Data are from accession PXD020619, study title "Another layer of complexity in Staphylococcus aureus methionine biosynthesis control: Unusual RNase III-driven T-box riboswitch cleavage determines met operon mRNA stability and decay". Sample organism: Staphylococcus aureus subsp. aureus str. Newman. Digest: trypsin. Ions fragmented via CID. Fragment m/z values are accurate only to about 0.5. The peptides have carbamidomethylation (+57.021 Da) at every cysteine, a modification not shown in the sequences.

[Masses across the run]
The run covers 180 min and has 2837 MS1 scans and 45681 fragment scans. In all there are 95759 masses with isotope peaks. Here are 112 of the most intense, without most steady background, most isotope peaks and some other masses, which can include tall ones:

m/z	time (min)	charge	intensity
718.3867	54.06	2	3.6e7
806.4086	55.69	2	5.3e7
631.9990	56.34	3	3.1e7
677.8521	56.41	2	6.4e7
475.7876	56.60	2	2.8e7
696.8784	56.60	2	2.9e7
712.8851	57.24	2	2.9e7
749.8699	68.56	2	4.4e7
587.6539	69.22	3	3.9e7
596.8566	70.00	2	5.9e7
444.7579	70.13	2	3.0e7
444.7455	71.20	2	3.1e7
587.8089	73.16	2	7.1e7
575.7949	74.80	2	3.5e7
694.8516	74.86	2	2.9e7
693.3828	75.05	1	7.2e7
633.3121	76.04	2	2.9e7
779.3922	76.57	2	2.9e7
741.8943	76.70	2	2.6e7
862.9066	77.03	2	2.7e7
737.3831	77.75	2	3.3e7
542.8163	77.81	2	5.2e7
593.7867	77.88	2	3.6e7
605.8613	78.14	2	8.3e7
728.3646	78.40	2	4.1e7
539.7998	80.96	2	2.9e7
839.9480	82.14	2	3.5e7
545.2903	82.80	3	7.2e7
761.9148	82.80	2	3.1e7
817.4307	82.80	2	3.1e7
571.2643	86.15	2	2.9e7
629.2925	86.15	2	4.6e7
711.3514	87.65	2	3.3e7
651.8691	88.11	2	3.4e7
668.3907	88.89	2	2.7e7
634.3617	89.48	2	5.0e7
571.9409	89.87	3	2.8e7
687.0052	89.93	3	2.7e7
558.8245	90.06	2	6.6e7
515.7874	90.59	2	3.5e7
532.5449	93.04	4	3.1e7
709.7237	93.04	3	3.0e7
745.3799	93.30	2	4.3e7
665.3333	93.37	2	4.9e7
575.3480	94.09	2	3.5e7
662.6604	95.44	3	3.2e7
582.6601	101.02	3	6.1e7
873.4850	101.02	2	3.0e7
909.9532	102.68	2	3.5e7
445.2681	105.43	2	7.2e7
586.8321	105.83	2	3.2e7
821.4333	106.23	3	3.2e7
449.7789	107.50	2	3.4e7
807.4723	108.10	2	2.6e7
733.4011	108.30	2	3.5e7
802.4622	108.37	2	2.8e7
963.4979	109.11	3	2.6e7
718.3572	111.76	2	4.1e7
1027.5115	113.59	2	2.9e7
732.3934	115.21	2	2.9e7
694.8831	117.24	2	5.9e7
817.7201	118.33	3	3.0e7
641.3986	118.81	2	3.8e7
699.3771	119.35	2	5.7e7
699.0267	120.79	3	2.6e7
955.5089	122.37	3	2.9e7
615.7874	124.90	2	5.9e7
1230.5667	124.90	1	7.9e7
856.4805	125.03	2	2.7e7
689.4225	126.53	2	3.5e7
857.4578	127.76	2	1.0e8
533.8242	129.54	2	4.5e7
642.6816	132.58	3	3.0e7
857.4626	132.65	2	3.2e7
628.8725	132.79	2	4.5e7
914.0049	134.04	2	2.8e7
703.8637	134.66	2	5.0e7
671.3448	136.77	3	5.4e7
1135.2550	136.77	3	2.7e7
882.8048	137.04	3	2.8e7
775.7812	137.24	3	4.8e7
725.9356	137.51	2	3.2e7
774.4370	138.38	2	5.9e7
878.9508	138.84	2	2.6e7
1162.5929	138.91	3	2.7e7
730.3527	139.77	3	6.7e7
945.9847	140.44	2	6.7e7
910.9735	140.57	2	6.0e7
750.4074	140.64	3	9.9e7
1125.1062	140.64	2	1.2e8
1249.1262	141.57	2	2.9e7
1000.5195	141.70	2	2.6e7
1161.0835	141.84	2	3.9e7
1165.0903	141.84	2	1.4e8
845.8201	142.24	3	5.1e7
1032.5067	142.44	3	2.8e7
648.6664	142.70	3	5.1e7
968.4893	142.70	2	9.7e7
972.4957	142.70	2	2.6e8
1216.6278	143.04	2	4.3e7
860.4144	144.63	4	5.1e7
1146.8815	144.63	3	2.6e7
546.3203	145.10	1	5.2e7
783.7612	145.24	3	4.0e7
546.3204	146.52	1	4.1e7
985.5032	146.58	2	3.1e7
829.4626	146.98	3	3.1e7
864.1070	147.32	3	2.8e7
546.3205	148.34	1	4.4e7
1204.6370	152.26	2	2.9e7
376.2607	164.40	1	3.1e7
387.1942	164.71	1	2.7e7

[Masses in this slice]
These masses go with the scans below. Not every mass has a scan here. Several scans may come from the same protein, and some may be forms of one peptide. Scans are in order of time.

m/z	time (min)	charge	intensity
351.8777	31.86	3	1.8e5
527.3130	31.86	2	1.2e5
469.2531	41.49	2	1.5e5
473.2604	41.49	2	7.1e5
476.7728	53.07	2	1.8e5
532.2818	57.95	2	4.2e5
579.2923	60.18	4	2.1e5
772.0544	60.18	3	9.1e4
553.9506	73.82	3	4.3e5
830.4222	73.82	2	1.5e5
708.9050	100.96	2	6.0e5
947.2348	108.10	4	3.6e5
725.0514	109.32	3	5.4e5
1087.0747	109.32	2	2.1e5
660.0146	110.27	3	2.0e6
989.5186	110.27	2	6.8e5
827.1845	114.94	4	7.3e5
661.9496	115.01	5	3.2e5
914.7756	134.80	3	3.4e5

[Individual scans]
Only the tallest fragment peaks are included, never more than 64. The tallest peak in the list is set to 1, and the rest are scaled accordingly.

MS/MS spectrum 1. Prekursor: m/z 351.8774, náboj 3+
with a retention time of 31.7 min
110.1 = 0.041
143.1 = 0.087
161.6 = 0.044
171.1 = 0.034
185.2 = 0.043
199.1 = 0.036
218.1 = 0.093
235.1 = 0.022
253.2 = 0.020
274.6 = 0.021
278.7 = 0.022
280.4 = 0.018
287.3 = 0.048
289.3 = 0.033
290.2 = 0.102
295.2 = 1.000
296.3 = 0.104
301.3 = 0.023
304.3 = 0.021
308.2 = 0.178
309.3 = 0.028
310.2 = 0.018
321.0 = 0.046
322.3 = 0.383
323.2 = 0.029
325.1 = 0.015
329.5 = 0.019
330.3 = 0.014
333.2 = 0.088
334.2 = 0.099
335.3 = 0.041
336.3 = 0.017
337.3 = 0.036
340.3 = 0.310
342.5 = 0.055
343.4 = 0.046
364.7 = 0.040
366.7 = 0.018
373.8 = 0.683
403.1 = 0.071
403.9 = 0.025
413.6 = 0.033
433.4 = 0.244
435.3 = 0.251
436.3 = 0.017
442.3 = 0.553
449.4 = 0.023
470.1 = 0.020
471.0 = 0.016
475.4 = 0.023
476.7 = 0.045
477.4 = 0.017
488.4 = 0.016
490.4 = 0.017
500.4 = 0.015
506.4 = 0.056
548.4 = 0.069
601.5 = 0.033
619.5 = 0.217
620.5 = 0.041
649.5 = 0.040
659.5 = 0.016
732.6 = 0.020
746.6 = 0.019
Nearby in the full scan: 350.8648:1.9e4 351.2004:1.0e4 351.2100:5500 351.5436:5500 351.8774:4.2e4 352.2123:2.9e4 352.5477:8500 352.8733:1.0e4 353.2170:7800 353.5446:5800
ID: GLHPTLIHR(+10.01) [0.99]
Source protein: Coenzyme A disulfide reductase (cdr, A6QFI1)
Interpreted peaks: {"110.1": "immonium H", "143.1": "a2+", "185.2": "y1+", "218.1": "y3++", "290.2": "b3-H2O+", "295.2": "y7+++", "304.3": "y2-H2O+", "308.2": "b3+", "322.3": "y2+", "333.2": "y8+++", "373.8": "y6++", "433.4": "y7-H2O++", "435.3": "y3+ or b8++", "442.3": "y7++", "506.4": "b5+", "548.4": "y4+", "601.5": "b6-H2O+", "619.5": "b6+", "620.5": "b6+ M+1", "649.5": "y5+", "732.6": "b7+", "746.6": "y6+"}

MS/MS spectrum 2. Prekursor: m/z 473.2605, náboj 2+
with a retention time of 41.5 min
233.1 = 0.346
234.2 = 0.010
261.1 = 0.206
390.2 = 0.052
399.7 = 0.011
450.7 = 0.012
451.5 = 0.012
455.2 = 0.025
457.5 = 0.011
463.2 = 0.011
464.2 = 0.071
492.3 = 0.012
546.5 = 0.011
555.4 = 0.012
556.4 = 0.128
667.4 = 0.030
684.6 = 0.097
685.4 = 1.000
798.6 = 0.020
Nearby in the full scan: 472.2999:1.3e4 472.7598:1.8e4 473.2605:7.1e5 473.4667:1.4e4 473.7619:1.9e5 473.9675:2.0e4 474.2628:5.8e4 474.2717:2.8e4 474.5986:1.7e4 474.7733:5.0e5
ID: FIESSNIK(+8.01) [0.85]
Source protein: Coenzyme A disulfide reductase (cdr, A6QFI1)
Interpreted peaks: {"233.1": "a2+", "261.1": "b2+", "390.2": "b3+", "464.2": "prec-H2O++", "556.4": "y5+", "667.4": "y6-H2O+", "685.4": "y6+", "798.6": "y7+"}

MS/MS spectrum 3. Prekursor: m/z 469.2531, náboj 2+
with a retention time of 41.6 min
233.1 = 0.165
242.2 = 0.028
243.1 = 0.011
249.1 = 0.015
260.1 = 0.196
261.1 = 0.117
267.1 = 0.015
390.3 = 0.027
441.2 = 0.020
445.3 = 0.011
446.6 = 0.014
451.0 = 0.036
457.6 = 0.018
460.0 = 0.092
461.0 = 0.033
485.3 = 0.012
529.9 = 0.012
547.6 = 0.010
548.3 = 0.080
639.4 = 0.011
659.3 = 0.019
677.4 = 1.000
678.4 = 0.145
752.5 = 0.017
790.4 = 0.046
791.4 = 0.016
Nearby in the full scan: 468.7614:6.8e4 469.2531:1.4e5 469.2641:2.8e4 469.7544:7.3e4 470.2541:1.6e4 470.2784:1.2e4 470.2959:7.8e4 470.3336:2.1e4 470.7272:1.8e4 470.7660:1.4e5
Compared with scan 2, the neutral mass is about 8.01 Da lighter. Shared peaks include scan 2's b2+ and b3+. Shifted by that mass: that scan's y5+ to 548.3, y6+ to 677.4, y7+ to 790.4.
ID: FIESSNIK [0.99]
Source protein: Coenzyme A disulfide reductase (cdr, A6QFI1)
Interpreted peaks: {"233.1": "a2+", "242.2": "y2-H2O+", "260.1": "y2+", "261.1": "b2+", "390.3": "b3+", "460.0": "prec-H2O++", "548.3": "y5+", "677.4": "y6+", "678.4": "b6+", "790.4": "y7+"}

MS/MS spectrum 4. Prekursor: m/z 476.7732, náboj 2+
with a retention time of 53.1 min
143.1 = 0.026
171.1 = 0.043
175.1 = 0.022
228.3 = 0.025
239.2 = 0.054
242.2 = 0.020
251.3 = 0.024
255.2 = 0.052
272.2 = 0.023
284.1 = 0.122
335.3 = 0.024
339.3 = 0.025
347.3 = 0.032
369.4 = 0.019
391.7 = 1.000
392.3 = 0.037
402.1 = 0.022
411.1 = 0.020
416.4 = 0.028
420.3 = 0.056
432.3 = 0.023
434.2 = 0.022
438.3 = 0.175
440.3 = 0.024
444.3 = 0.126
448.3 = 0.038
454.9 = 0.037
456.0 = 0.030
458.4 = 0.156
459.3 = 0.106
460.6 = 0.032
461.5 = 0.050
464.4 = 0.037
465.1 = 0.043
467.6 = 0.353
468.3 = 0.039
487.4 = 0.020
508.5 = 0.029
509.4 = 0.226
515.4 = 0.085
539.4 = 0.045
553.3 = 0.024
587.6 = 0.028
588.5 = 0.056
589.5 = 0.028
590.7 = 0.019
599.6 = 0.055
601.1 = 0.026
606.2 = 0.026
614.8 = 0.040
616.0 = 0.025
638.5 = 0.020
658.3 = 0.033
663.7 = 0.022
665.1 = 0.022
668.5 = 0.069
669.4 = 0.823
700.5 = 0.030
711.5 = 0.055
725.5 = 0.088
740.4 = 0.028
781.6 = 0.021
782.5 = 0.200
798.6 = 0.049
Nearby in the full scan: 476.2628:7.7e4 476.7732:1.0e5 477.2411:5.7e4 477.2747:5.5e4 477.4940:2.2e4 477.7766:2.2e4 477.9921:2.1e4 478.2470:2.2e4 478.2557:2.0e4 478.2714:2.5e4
ID: GLICAPVSK(+8.01) [0.99]
Source protein: Riboflavin biosynthesis protein RibBA (ribBA, Q99TA0)
Interpreted peaks: {"143.1": "a2+", "171.1": "b2+", "242.2": "y2+", "284.1": "b3+", "391.7": "y7++", "438.3": "y4+", "444.3": "b4+", "467.6": "prec-H2O++", "509.4": "y5+", "515.4": "b5+", "669.4": "y6+", "711.5": "b7+", "782.5": "y7+", "798.6": "b8+"}

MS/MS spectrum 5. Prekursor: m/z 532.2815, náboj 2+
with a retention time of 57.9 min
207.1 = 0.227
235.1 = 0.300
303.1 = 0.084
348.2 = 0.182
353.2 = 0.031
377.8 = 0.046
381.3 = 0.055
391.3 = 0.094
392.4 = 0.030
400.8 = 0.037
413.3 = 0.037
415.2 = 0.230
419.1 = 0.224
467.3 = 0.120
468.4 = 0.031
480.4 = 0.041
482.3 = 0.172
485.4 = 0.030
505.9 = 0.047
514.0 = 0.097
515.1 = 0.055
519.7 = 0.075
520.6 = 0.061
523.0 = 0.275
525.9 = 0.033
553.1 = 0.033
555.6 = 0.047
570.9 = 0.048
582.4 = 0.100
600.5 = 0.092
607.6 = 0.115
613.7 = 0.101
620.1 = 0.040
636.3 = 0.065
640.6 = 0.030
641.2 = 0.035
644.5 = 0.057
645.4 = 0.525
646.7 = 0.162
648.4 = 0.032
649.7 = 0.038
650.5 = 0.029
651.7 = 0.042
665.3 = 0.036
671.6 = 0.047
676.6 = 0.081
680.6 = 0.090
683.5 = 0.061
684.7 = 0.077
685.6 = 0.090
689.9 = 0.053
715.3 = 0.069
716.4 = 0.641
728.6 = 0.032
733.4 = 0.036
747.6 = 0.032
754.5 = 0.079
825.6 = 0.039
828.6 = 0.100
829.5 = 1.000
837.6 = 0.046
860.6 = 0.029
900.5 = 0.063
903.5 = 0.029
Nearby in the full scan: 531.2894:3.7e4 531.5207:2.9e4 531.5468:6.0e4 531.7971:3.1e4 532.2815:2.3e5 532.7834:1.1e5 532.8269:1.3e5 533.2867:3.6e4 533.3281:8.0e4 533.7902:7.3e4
ID: YALAYTPEK(+8.01) [0.99]
Source protein: Coenzyme A disulfide reductase (cdr, A6QFI1)
Interpreted peaks: {"207.1": "a2+", "235.1": "b2+", "348.2": "b3+", "381.3": "y3+", "391.3": "a4+", "415.2": "y7++", "419.1": "b4+", "482.3": "y4+", "582.4": "b5+", "645.4": "y5+", "665.3": "b6-H2O+", "683.5": "b6+", "716.4": "y6+", "829.5": "y7+", "900.5": "y8+"}

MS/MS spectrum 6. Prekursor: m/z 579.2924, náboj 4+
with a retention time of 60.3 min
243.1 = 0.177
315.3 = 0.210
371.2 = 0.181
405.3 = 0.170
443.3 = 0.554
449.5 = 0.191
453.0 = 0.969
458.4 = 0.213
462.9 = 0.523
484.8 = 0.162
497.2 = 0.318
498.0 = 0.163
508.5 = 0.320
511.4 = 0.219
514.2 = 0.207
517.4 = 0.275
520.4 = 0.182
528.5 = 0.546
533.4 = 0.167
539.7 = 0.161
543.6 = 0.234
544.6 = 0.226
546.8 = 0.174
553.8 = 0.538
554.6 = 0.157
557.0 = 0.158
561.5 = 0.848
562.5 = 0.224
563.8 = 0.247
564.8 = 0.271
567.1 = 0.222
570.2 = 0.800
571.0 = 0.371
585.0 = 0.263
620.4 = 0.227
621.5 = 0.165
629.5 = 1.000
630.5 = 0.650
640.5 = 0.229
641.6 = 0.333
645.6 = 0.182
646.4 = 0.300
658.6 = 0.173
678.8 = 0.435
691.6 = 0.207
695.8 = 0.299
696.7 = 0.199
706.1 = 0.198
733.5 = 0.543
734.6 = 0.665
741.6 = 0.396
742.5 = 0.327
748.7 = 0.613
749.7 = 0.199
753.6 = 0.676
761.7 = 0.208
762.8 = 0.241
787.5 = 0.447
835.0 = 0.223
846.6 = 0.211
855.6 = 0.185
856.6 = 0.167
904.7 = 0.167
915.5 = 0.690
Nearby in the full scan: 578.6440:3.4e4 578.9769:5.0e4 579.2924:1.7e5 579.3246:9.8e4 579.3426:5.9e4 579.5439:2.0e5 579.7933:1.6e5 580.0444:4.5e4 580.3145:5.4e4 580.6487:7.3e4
ID: SGK(+8.01)VEHYDMIIEGVGTHPNSK(+8.01) [0.99]
Source protein: Coenzyme A disulfide reductase (cdr, A6QFI1)
Interpreted peaks: {"405.3": "b7++", "453.0": "y9++ or y4+", "462.9": "b8++", "517.4": "y10++", "528.5": "b9++", "585.0": "b10++", "641.6": "b11++", "646.4": "b6+", "695.8": "y13++", "706.1": "b12++", "734.6": "b13++", "748.7": "y7+", "749.7": "y7+ M+1", "753.6": "y14++", "835.0": "y15++", "904.7": "y9+"}

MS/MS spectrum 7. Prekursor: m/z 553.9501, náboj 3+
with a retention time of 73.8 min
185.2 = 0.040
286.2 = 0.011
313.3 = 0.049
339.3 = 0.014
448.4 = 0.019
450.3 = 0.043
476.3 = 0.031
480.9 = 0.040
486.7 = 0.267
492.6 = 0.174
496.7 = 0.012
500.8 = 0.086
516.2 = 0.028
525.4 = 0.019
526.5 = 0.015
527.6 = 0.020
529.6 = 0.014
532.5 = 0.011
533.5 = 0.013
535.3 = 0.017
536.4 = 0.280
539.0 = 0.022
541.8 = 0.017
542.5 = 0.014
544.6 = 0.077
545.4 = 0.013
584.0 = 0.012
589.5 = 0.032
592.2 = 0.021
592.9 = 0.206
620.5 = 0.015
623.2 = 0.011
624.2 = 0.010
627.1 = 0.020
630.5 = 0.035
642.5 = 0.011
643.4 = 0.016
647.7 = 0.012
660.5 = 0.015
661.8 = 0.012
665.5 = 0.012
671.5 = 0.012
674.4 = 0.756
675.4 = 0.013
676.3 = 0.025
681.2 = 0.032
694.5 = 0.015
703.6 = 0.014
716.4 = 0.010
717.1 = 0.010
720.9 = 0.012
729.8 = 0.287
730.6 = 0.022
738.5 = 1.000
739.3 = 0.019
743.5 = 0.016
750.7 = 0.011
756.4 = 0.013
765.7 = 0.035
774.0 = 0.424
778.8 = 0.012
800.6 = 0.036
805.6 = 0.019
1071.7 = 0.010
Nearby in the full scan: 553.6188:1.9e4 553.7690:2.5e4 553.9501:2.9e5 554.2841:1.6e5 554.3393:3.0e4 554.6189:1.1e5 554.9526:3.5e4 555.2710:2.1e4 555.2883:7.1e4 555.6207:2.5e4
ID: IAQYLATVEEYHGR(+10.01) [0.99]
Source protein: Uncharacterized protein (NWMN_0725, A0A0H3K7K3)
Interpreted peaks: {"313.3": "b3+", "450.3": "y7++", "476.3": "b4+", "486.7": "b9-H2O++ or y12-H2O+++", "492.6": "y12+++ or y8-NH3++", "500.8": "y8++", "536.4": "y9++", "589.5": "b5+", "592.9": "y10++", "674.4": "y11++", "738.5": "y12++ or b13++", "774.0": "y13++", "800.6": "y6+"}

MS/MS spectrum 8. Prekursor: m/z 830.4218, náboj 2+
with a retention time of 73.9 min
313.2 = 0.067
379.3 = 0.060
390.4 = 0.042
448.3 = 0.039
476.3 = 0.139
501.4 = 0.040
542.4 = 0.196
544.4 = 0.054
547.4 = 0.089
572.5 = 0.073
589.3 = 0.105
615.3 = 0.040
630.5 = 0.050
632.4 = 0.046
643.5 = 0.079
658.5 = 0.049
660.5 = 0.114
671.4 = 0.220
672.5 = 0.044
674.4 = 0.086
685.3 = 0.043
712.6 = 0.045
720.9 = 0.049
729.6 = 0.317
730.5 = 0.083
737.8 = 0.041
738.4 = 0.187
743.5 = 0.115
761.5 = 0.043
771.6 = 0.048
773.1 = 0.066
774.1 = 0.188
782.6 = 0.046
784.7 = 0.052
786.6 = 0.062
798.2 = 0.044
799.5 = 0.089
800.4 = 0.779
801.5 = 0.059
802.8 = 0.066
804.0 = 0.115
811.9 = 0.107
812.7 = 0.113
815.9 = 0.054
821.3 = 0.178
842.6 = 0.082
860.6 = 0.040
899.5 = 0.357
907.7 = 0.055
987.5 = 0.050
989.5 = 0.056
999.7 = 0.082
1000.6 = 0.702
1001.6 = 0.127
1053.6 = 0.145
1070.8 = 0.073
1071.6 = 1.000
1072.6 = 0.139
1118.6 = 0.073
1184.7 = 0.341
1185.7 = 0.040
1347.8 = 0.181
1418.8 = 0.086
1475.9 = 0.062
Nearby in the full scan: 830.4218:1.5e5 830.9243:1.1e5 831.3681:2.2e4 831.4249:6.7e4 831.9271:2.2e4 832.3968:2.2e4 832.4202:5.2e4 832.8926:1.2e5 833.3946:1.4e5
Same neutral mass as scan 7, at another charge and at about the same time. Recurring here: scan 7's b3+, b4+, b5+, y6+, y11++ and y13++.
ID: IAQYLATVEEYHGR(+10.01) [0.99]
Source protein: Uncharacterized protein (NWMN_0725, A0A0H3K7K3)
Interpreted peaks: {"313.2": "b3+", "379.3": "y3+", "448.3": "a4+", "476.3": "b4+", "542.4": "y4+", "572.5": "b5-NH3+", "589.3": "b5+", "632.4": "a6+", "643.5": "b6-NH3+", "660.5": "b6+", "671.4": "y5+", "672.5": "y5+ M+1", "674.4": "y11++", "729.6": "y12-H2O++ or b13-H2O++", "738.4": "y12++ or b13++", "743.5": "b7-H2O+", "761.5": "b7+", "774.1": "y13++", "800.4": "y6+", "801.5": "y6+ M+1", "821.3": "prec-H2O++", "842.6": "b8-H2O+", "860.6": "b8+", "899.5": "y7+", "989.5": "b9+", "1000.6": "y8+", "1001.6": "y8+ M+1", "1053.6": "y9-H2O+", "1071.6": "y9+", "1072.6": "y9+ M+1", "1118.6": "b10+", "1184.7": "y10+", "1185.7": "y10+ M+1", "1347.8": "y11+", "1418.8": "b12+"}

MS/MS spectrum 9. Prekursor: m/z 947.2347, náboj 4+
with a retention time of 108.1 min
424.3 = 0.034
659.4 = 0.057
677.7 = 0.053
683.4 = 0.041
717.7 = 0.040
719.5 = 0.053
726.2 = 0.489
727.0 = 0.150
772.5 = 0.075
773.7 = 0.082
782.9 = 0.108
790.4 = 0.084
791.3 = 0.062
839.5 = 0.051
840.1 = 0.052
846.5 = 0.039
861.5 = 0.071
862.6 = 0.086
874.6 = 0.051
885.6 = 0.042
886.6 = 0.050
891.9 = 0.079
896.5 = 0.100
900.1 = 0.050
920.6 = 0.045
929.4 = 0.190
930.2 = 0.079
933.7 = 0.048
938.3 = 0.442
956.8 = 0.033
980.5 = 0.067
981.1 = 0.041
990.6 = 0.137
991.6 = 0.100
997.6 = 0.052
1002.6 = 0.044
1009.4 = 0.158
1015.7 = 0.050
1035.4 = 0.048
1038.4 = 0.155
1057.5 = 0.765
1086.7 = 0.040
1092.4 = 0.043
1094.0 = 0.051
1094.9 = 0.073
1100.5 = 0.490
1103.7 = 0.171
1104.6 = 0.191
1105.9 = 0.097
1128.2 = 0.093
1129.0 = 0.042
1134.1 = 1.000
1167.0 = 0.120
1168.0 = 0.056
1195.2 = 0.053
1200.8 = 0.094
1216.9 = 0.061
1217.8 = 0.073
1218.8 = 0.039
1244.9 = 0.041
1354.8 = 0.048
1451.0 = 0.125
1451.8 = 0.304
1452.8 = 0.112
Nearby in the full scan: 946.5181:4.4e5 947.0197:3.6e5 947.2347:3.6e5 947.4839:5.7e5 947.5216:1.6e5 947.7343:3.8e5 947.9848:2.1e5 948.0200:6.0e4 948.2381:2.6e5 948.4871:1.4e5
ID: GETVTEGSSSNAYAIK(+8.01)DGVIYTHPINNYILNGITR(+10.01) [0.99]
Source protein: D-alanine aminotransferase (dat, P63511)
Interpreted peaks: {"683.4": "y6+", "900.1": "y15++", "929.4": "b19-NH3++ or b19-H2O++", "938.3": "b19++", "1009.4": "y27+++", "1038.4": "y28+++", "1057.5": "y29+++", "1100.5": "y30+++", "1134.1": "y31+++", "1167.0": "y32+++", "1200.8": "y33+++", "1216.9": "y21++", "1354.8": "b14+"}

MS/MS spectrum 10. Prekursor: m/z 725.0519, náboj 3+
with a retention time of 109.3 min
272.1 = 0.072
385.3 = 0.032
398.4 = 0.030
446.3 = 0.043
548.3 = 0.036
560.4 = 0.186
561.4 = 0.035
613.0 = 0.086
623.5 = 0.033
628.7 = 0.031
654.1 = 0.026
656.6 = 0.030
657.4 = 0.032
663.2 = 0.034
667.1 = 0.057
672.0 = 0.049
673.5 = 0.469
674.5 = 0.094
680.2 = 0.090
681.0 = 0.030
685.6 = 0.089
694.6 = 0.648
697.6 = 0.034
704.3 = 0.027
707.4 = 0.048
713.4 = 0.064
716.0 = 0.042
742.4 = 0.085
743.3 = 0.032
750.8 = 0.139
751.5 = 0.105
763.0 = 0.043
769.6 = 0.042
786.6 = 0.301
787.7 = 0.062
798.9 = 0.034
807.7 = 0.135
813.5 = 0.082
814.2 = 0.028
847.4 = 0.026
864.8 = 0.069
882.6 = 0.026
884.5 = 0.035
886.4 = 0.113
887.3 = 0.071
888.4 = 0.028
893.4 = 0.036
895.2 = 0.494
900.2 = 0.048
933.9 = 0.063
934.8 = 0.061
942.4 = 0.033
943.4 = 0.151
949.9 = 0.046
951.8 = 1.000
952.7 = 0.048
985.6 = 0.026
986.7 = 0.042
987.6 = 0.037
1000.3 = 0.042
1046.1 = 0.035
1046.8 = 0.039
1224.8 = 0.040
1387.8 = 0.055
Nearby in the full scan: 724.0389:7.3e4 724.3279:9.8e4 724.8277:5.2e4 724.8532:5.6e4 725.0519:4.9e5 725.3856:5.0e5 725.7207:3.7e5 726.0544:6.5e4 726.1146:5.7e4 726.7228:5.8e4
ID: DGVIYTHPINNYILNGITR [0.99]
Source protein: D-alanine aminotransferase (dat, P63511)
Interpreted peaks: {"272.1": "b3+", "385.3": "b4+", "446.3": "y4+", "548.3": "b5+", "560.4": "y5+", "561.4": "y5+ M+1", "613.0": "b11++", "673.5": "y6+", "674.5": "y6+ M+1", "685.6": "b12-H2O++ or y12-H2O++", "694.6": "y12++ or b12++", "750.8": "b13++", "763.0": "y13++", "786.6": "y7+", "787.7": "y7+ M+1", "807.7": "b14++", "813.5": "y14++", "864.8": "b15++", "886.4": "y15-H2O++ or y15-NH3++", "895.2": "y15++", "943.4": "y16-NH3++", "951.8": "y16++", "1000.3": "b18++", "1224.8": "b11+"}

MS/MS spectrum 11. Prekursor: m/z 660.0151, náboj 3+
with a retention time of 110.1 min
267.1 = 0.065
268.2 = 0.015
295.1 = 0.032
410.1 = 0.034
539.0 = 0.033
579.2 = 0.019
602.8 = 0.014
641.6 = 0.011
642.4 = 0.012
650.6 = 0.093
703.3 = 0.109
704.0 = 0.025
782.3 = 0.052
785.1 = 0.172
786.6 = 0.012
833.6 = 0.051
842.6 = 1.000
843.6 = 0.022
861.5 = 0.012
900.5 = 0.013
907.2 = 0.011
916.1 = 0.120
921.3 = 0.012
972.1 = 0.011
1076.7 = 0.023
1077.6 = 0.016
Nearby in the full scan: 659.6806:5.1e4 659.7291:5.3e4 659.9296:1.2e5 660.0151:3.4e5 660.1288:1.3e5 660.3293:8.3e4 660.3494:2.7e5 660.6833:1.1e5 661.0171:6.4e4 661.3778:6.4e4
ID: FFDYTFASVGVK(+8.01)PNELK(+8.01) [0.99]
Source protein: Coenzyme A disulfide reductase (cdr, A6QFI1)
Interpreted peaks: {"267.1": "a2+", "295.1": "b2+", "410.1": "b3+", "703.3": "y13++", "782.3": "b14-H2O++", "785.1": "y14++", "833.6": "y15-H2O++", "842.6": "y15++", "900.5": "y8+", "916.1": "y16++"}

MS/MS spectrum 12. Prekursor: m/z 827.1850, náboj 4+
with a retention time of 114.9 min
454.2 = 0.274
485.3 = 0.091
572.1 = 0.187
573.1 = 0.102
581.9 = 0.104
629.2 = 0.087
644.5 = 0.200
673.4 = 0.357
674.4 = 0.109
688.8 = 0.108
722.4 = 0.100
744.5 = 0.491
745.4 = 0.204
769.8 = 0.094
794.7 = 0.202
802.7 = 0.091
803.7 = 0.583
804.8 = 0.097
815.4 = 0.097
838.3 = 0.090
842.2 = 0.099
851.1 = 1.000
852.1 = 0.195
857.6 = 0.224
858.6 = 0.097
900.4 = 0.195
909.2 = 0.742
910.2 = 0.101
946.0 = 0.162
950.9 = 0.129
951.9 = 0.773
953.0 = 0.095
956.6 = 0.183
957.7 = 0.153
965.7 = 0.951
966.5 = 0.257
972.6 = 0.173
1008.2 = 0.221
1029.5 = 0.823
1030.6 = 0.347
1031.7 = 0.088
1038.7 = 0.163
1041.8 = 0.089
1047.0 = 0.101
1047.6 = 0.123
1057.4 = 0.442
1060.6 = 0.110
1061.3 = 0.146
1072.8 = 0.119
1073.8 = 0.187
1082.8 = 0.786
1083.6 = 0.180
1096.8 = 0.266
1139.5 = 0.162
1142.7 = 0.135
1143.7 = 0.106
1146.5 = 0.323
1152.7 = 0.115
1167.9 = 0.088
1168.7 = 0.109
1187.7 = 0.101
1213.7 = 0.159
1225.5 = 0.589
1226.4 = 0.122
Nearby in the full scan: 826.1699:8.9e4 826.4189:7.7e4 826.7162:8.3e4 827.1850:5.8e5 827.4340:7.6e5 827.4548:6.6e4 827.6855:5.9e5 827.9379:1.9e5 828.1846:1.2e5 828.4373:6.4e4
ID: K(+8.01)GFIPVNDK(+8.01)FETNVPNIYAIGDIATSHYR(+10.01) [0.99]
Source protein: Coenzyme A disulfide reductase (cdr, A6QFI1)
Interpreted peaks: {"454.2": "b4+", "485.3": "y3+", "572.1": "y10++ or y4+", "581.9": "b10++", "673.4": "y5+", "674.4": "y5+ M+1", "744.5": "y6+", "745.4": "y6+ M+1", "802.7": "y14++", "803.7": "b14++", "851.1": "y15++", "857.6": "y7+", "858.6": "y7+ M+1", "909.2": "b16++", "951.9": "y25+++", "965.7": "b17++", "972.6": "y8+", "1008.2": "y18++", "1029.5": "y9+", "1030.6": "y9+ M+1", "1057.4": "y28+++", "1072.8": "y19++", "1082.8": "b19++", "1139.5": "b20++", "1142.7": "y10+", "1143.7": "y10+ M+1", "1146.5": "y20++", "1167.9": "b21++", "1213.7": "y11+", "1225.5": "b22++"}

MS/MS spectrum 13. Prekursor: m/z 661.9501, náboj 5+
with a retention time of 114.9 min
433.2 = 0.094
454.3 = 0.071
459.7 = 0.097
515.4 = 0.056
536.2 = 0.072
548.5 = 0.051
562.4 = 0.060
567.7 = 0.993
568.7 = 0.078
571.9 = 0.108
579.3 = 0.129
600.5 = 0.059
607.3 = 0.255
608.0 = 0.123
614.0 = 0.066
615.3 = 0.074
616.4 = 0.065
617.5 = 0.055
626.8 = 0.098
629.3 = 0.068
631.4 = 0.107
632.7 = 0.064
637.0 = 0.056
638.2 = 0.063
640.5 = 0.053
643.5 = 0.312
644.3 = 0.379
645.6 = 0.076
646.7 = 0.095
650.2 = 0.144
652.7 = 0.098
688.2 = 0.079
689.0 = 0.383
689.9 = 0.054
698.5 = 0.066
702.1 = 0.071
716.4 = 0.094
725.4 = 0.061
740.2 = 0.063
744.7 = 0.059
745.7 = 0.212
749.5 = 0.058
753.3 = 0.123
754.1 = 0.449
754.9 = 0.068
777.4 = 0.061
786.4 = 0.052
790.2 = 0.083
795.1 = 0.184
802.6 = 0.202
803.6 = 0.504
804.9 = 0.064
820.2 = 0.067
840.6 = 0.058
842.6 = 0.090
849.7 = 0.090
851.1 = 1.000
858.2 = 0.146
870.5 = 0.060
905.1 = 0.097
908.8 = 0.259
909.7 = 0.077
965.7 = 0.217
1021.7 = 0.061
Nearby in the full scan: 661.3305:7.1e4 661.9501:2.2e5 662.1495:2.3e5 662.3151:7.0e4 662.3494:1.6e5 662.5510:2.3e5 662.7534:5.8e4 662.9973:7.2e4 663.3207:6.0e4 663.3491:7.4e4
Same neutral mass as scan 12, in a different charge state and at about the same time. Shared peaks include scan 12's b4+, b14++, b16++, b17++, y14++ and y15++.
ID: K(+8.01)GFIPVNDK(+8.01)FETNVPNIYAIGDIATSHYR(+10.01) [0.90]
Source protein: Coenzyme A disulfide reductase (cdr, A6QFI1)
Interpreted peaks: {"454.3": "b4+", "567.7": "y15+++", "571.9": "y10++", "607.3": "y11++", "644.3": "b17+++", "646.7": "b11++", "689.0": "y12++", "754.1": "b13++", "802.6": "y14++", "803.6": "b14++", "851.1": "y15++", "908.8": "b16++", "965.7": "b17++"}

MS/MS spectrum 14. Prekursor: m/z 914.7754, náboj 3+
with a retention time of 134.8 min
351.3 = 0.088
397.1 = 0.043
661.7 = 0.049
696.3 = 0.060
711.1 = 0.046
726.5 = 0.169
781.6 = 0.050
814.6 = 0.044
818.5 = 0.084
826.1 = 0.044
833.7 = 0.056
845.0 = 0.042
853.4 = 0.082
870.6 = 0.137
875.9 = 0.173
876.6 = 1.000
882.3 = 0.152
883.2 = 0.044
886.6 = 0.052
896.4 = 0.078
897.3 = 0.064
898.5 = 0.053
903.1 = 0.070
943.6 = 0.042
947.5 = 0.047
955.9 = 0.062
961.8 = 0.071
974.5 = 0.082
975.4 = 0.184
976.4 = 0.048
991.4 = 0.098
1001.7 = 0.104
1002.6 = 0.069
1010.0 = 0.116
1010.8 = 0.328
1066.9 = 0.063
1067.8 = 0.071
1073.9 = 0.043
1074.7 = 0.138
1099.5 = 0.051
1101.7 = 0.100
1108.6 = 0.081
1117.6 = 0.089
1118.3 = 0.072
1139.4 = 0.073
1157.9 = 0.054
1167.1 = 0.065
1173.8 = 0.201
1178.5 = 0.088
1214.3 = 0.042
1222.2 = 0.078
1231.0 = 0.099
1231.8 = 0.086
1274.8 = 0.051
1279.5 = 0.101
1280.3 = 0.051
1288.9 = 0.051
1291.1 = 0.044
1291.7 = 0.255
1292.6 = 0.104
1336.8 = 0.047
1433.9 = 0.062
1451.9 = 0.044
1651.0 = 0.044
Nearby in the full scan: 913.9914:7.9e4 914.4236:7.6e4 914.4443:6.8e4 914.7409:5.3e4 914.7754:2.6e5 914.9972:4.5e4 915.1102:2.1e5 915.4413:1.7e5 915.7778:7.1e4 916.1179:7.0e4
ID: DR(+10.01)DMSFANCALPYVIGEVVEDR(+10.01)R(+10.01) [0.99]
Source protein: Coenzyme A disulfide reductase (cdr, A6QFI1)
Interpreted peaks: {"351.3": "y2+", "397.1": "b3+", "726.5": "y12++", "818.5": "y14++", "826.1": "b14++", "870.6": "y22-H2O+++", "876.6": "y22+++", "882.3": "b15++", "947.5": "b8+", "975.4": "b17++", "991.4": "y17++", "1074.7": "b19++", "1139.4": "b20++", "1173.8": "y20++", "1178.5": "b10+", "1222.2": "y21-H2O++", "1231.0": "y21++", "1279.5": "b22++", "1291.7": "b11+", "1292.6": "b11+ M+1", "1336.8": "y11-H2O+", "1451.9": "y12+"}

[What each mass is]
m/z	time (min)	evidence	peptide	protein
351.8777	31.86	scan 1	GLHPTLIHR(+10.01)	cdr
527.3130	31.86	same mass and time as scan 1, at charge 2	GLHPTLIHR(+10.01)	cdr
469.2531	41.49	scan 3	FIESSNIK	cdr
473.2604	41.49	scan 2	FIESSNIK(+8.01)	cdr
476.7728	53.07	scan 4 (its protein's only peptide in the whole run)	GLICAPVSK(+8.01)	ribBA (rests on one peptide)
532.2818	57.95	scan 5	YALAYTPEK(+8.01)	cdr
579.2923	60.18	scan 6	SGK(+8.01)VEHYDMIIEGVGTHPNSK(+8.01)	cdr
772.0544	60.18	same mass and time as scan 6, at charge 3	SGK(+8.01)VEHYDMIIEGVGTHPNSK(+8.01)	cdr
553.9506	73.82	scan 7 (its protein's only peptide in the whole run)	IAQYLATVEEYHGR(+10.01)	Uncharacterized protein (A0A0H3K7K3) (rests on one peptide)
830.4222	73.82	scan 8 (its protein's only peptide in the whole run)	IAQYLATVEEYHGR(+10.01)	Uncharacterized protein (A0A0H3K7K3) (rests on one peptide)
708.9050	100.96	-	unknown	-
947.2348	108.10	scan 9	GETVTEGSSSNAYAIK(+8.01)DGVIYTHPINNYILNGITR(+10.01)	dat
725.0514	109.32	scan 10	DGVIYTHPINNYILNGITR	dat
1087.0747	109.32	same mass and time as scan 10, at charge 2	DGVIYTHPINNYILNGITR	dat
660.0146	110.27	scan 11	FFDYTFASVGVK(+8.01)PNELK(+8.01)	cdr
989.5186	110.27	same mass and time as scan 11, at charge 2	FFDYTFASVGVK(+8.01)PNELK(+8.01)	cdr
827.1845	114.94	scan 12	K(+8.01)GFIPVNDK(+8.01)FETNVPNIYAIGDIATSHYR(+10.01)	cdr
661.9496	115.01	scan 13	K(+8.01)GFIPVNDK(+8.01)FETNVPNIYAIGDIATSHYR(+10.01)	cdr
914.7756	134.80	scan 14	DR(+10.01)DMSFANCALPYVIGEVVEDR(+10.01)R(+10.01)	cdr

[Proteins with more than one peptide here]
- Scans 1, 2, 3, 5, 6, 11, 12, 13 and 14: 7 peptides of Coenzyme A disulfide reductase (cdr, A6QFI1). These scans cover residues 35-66, 171-179, 224-252, 256-284 and 328-344 of its 438 residues.
- Scans 9 and 10: 2 peptides of D-alanine aminotransferase (dat, P63511). These scans cover residues 173-207 of its 282 residues.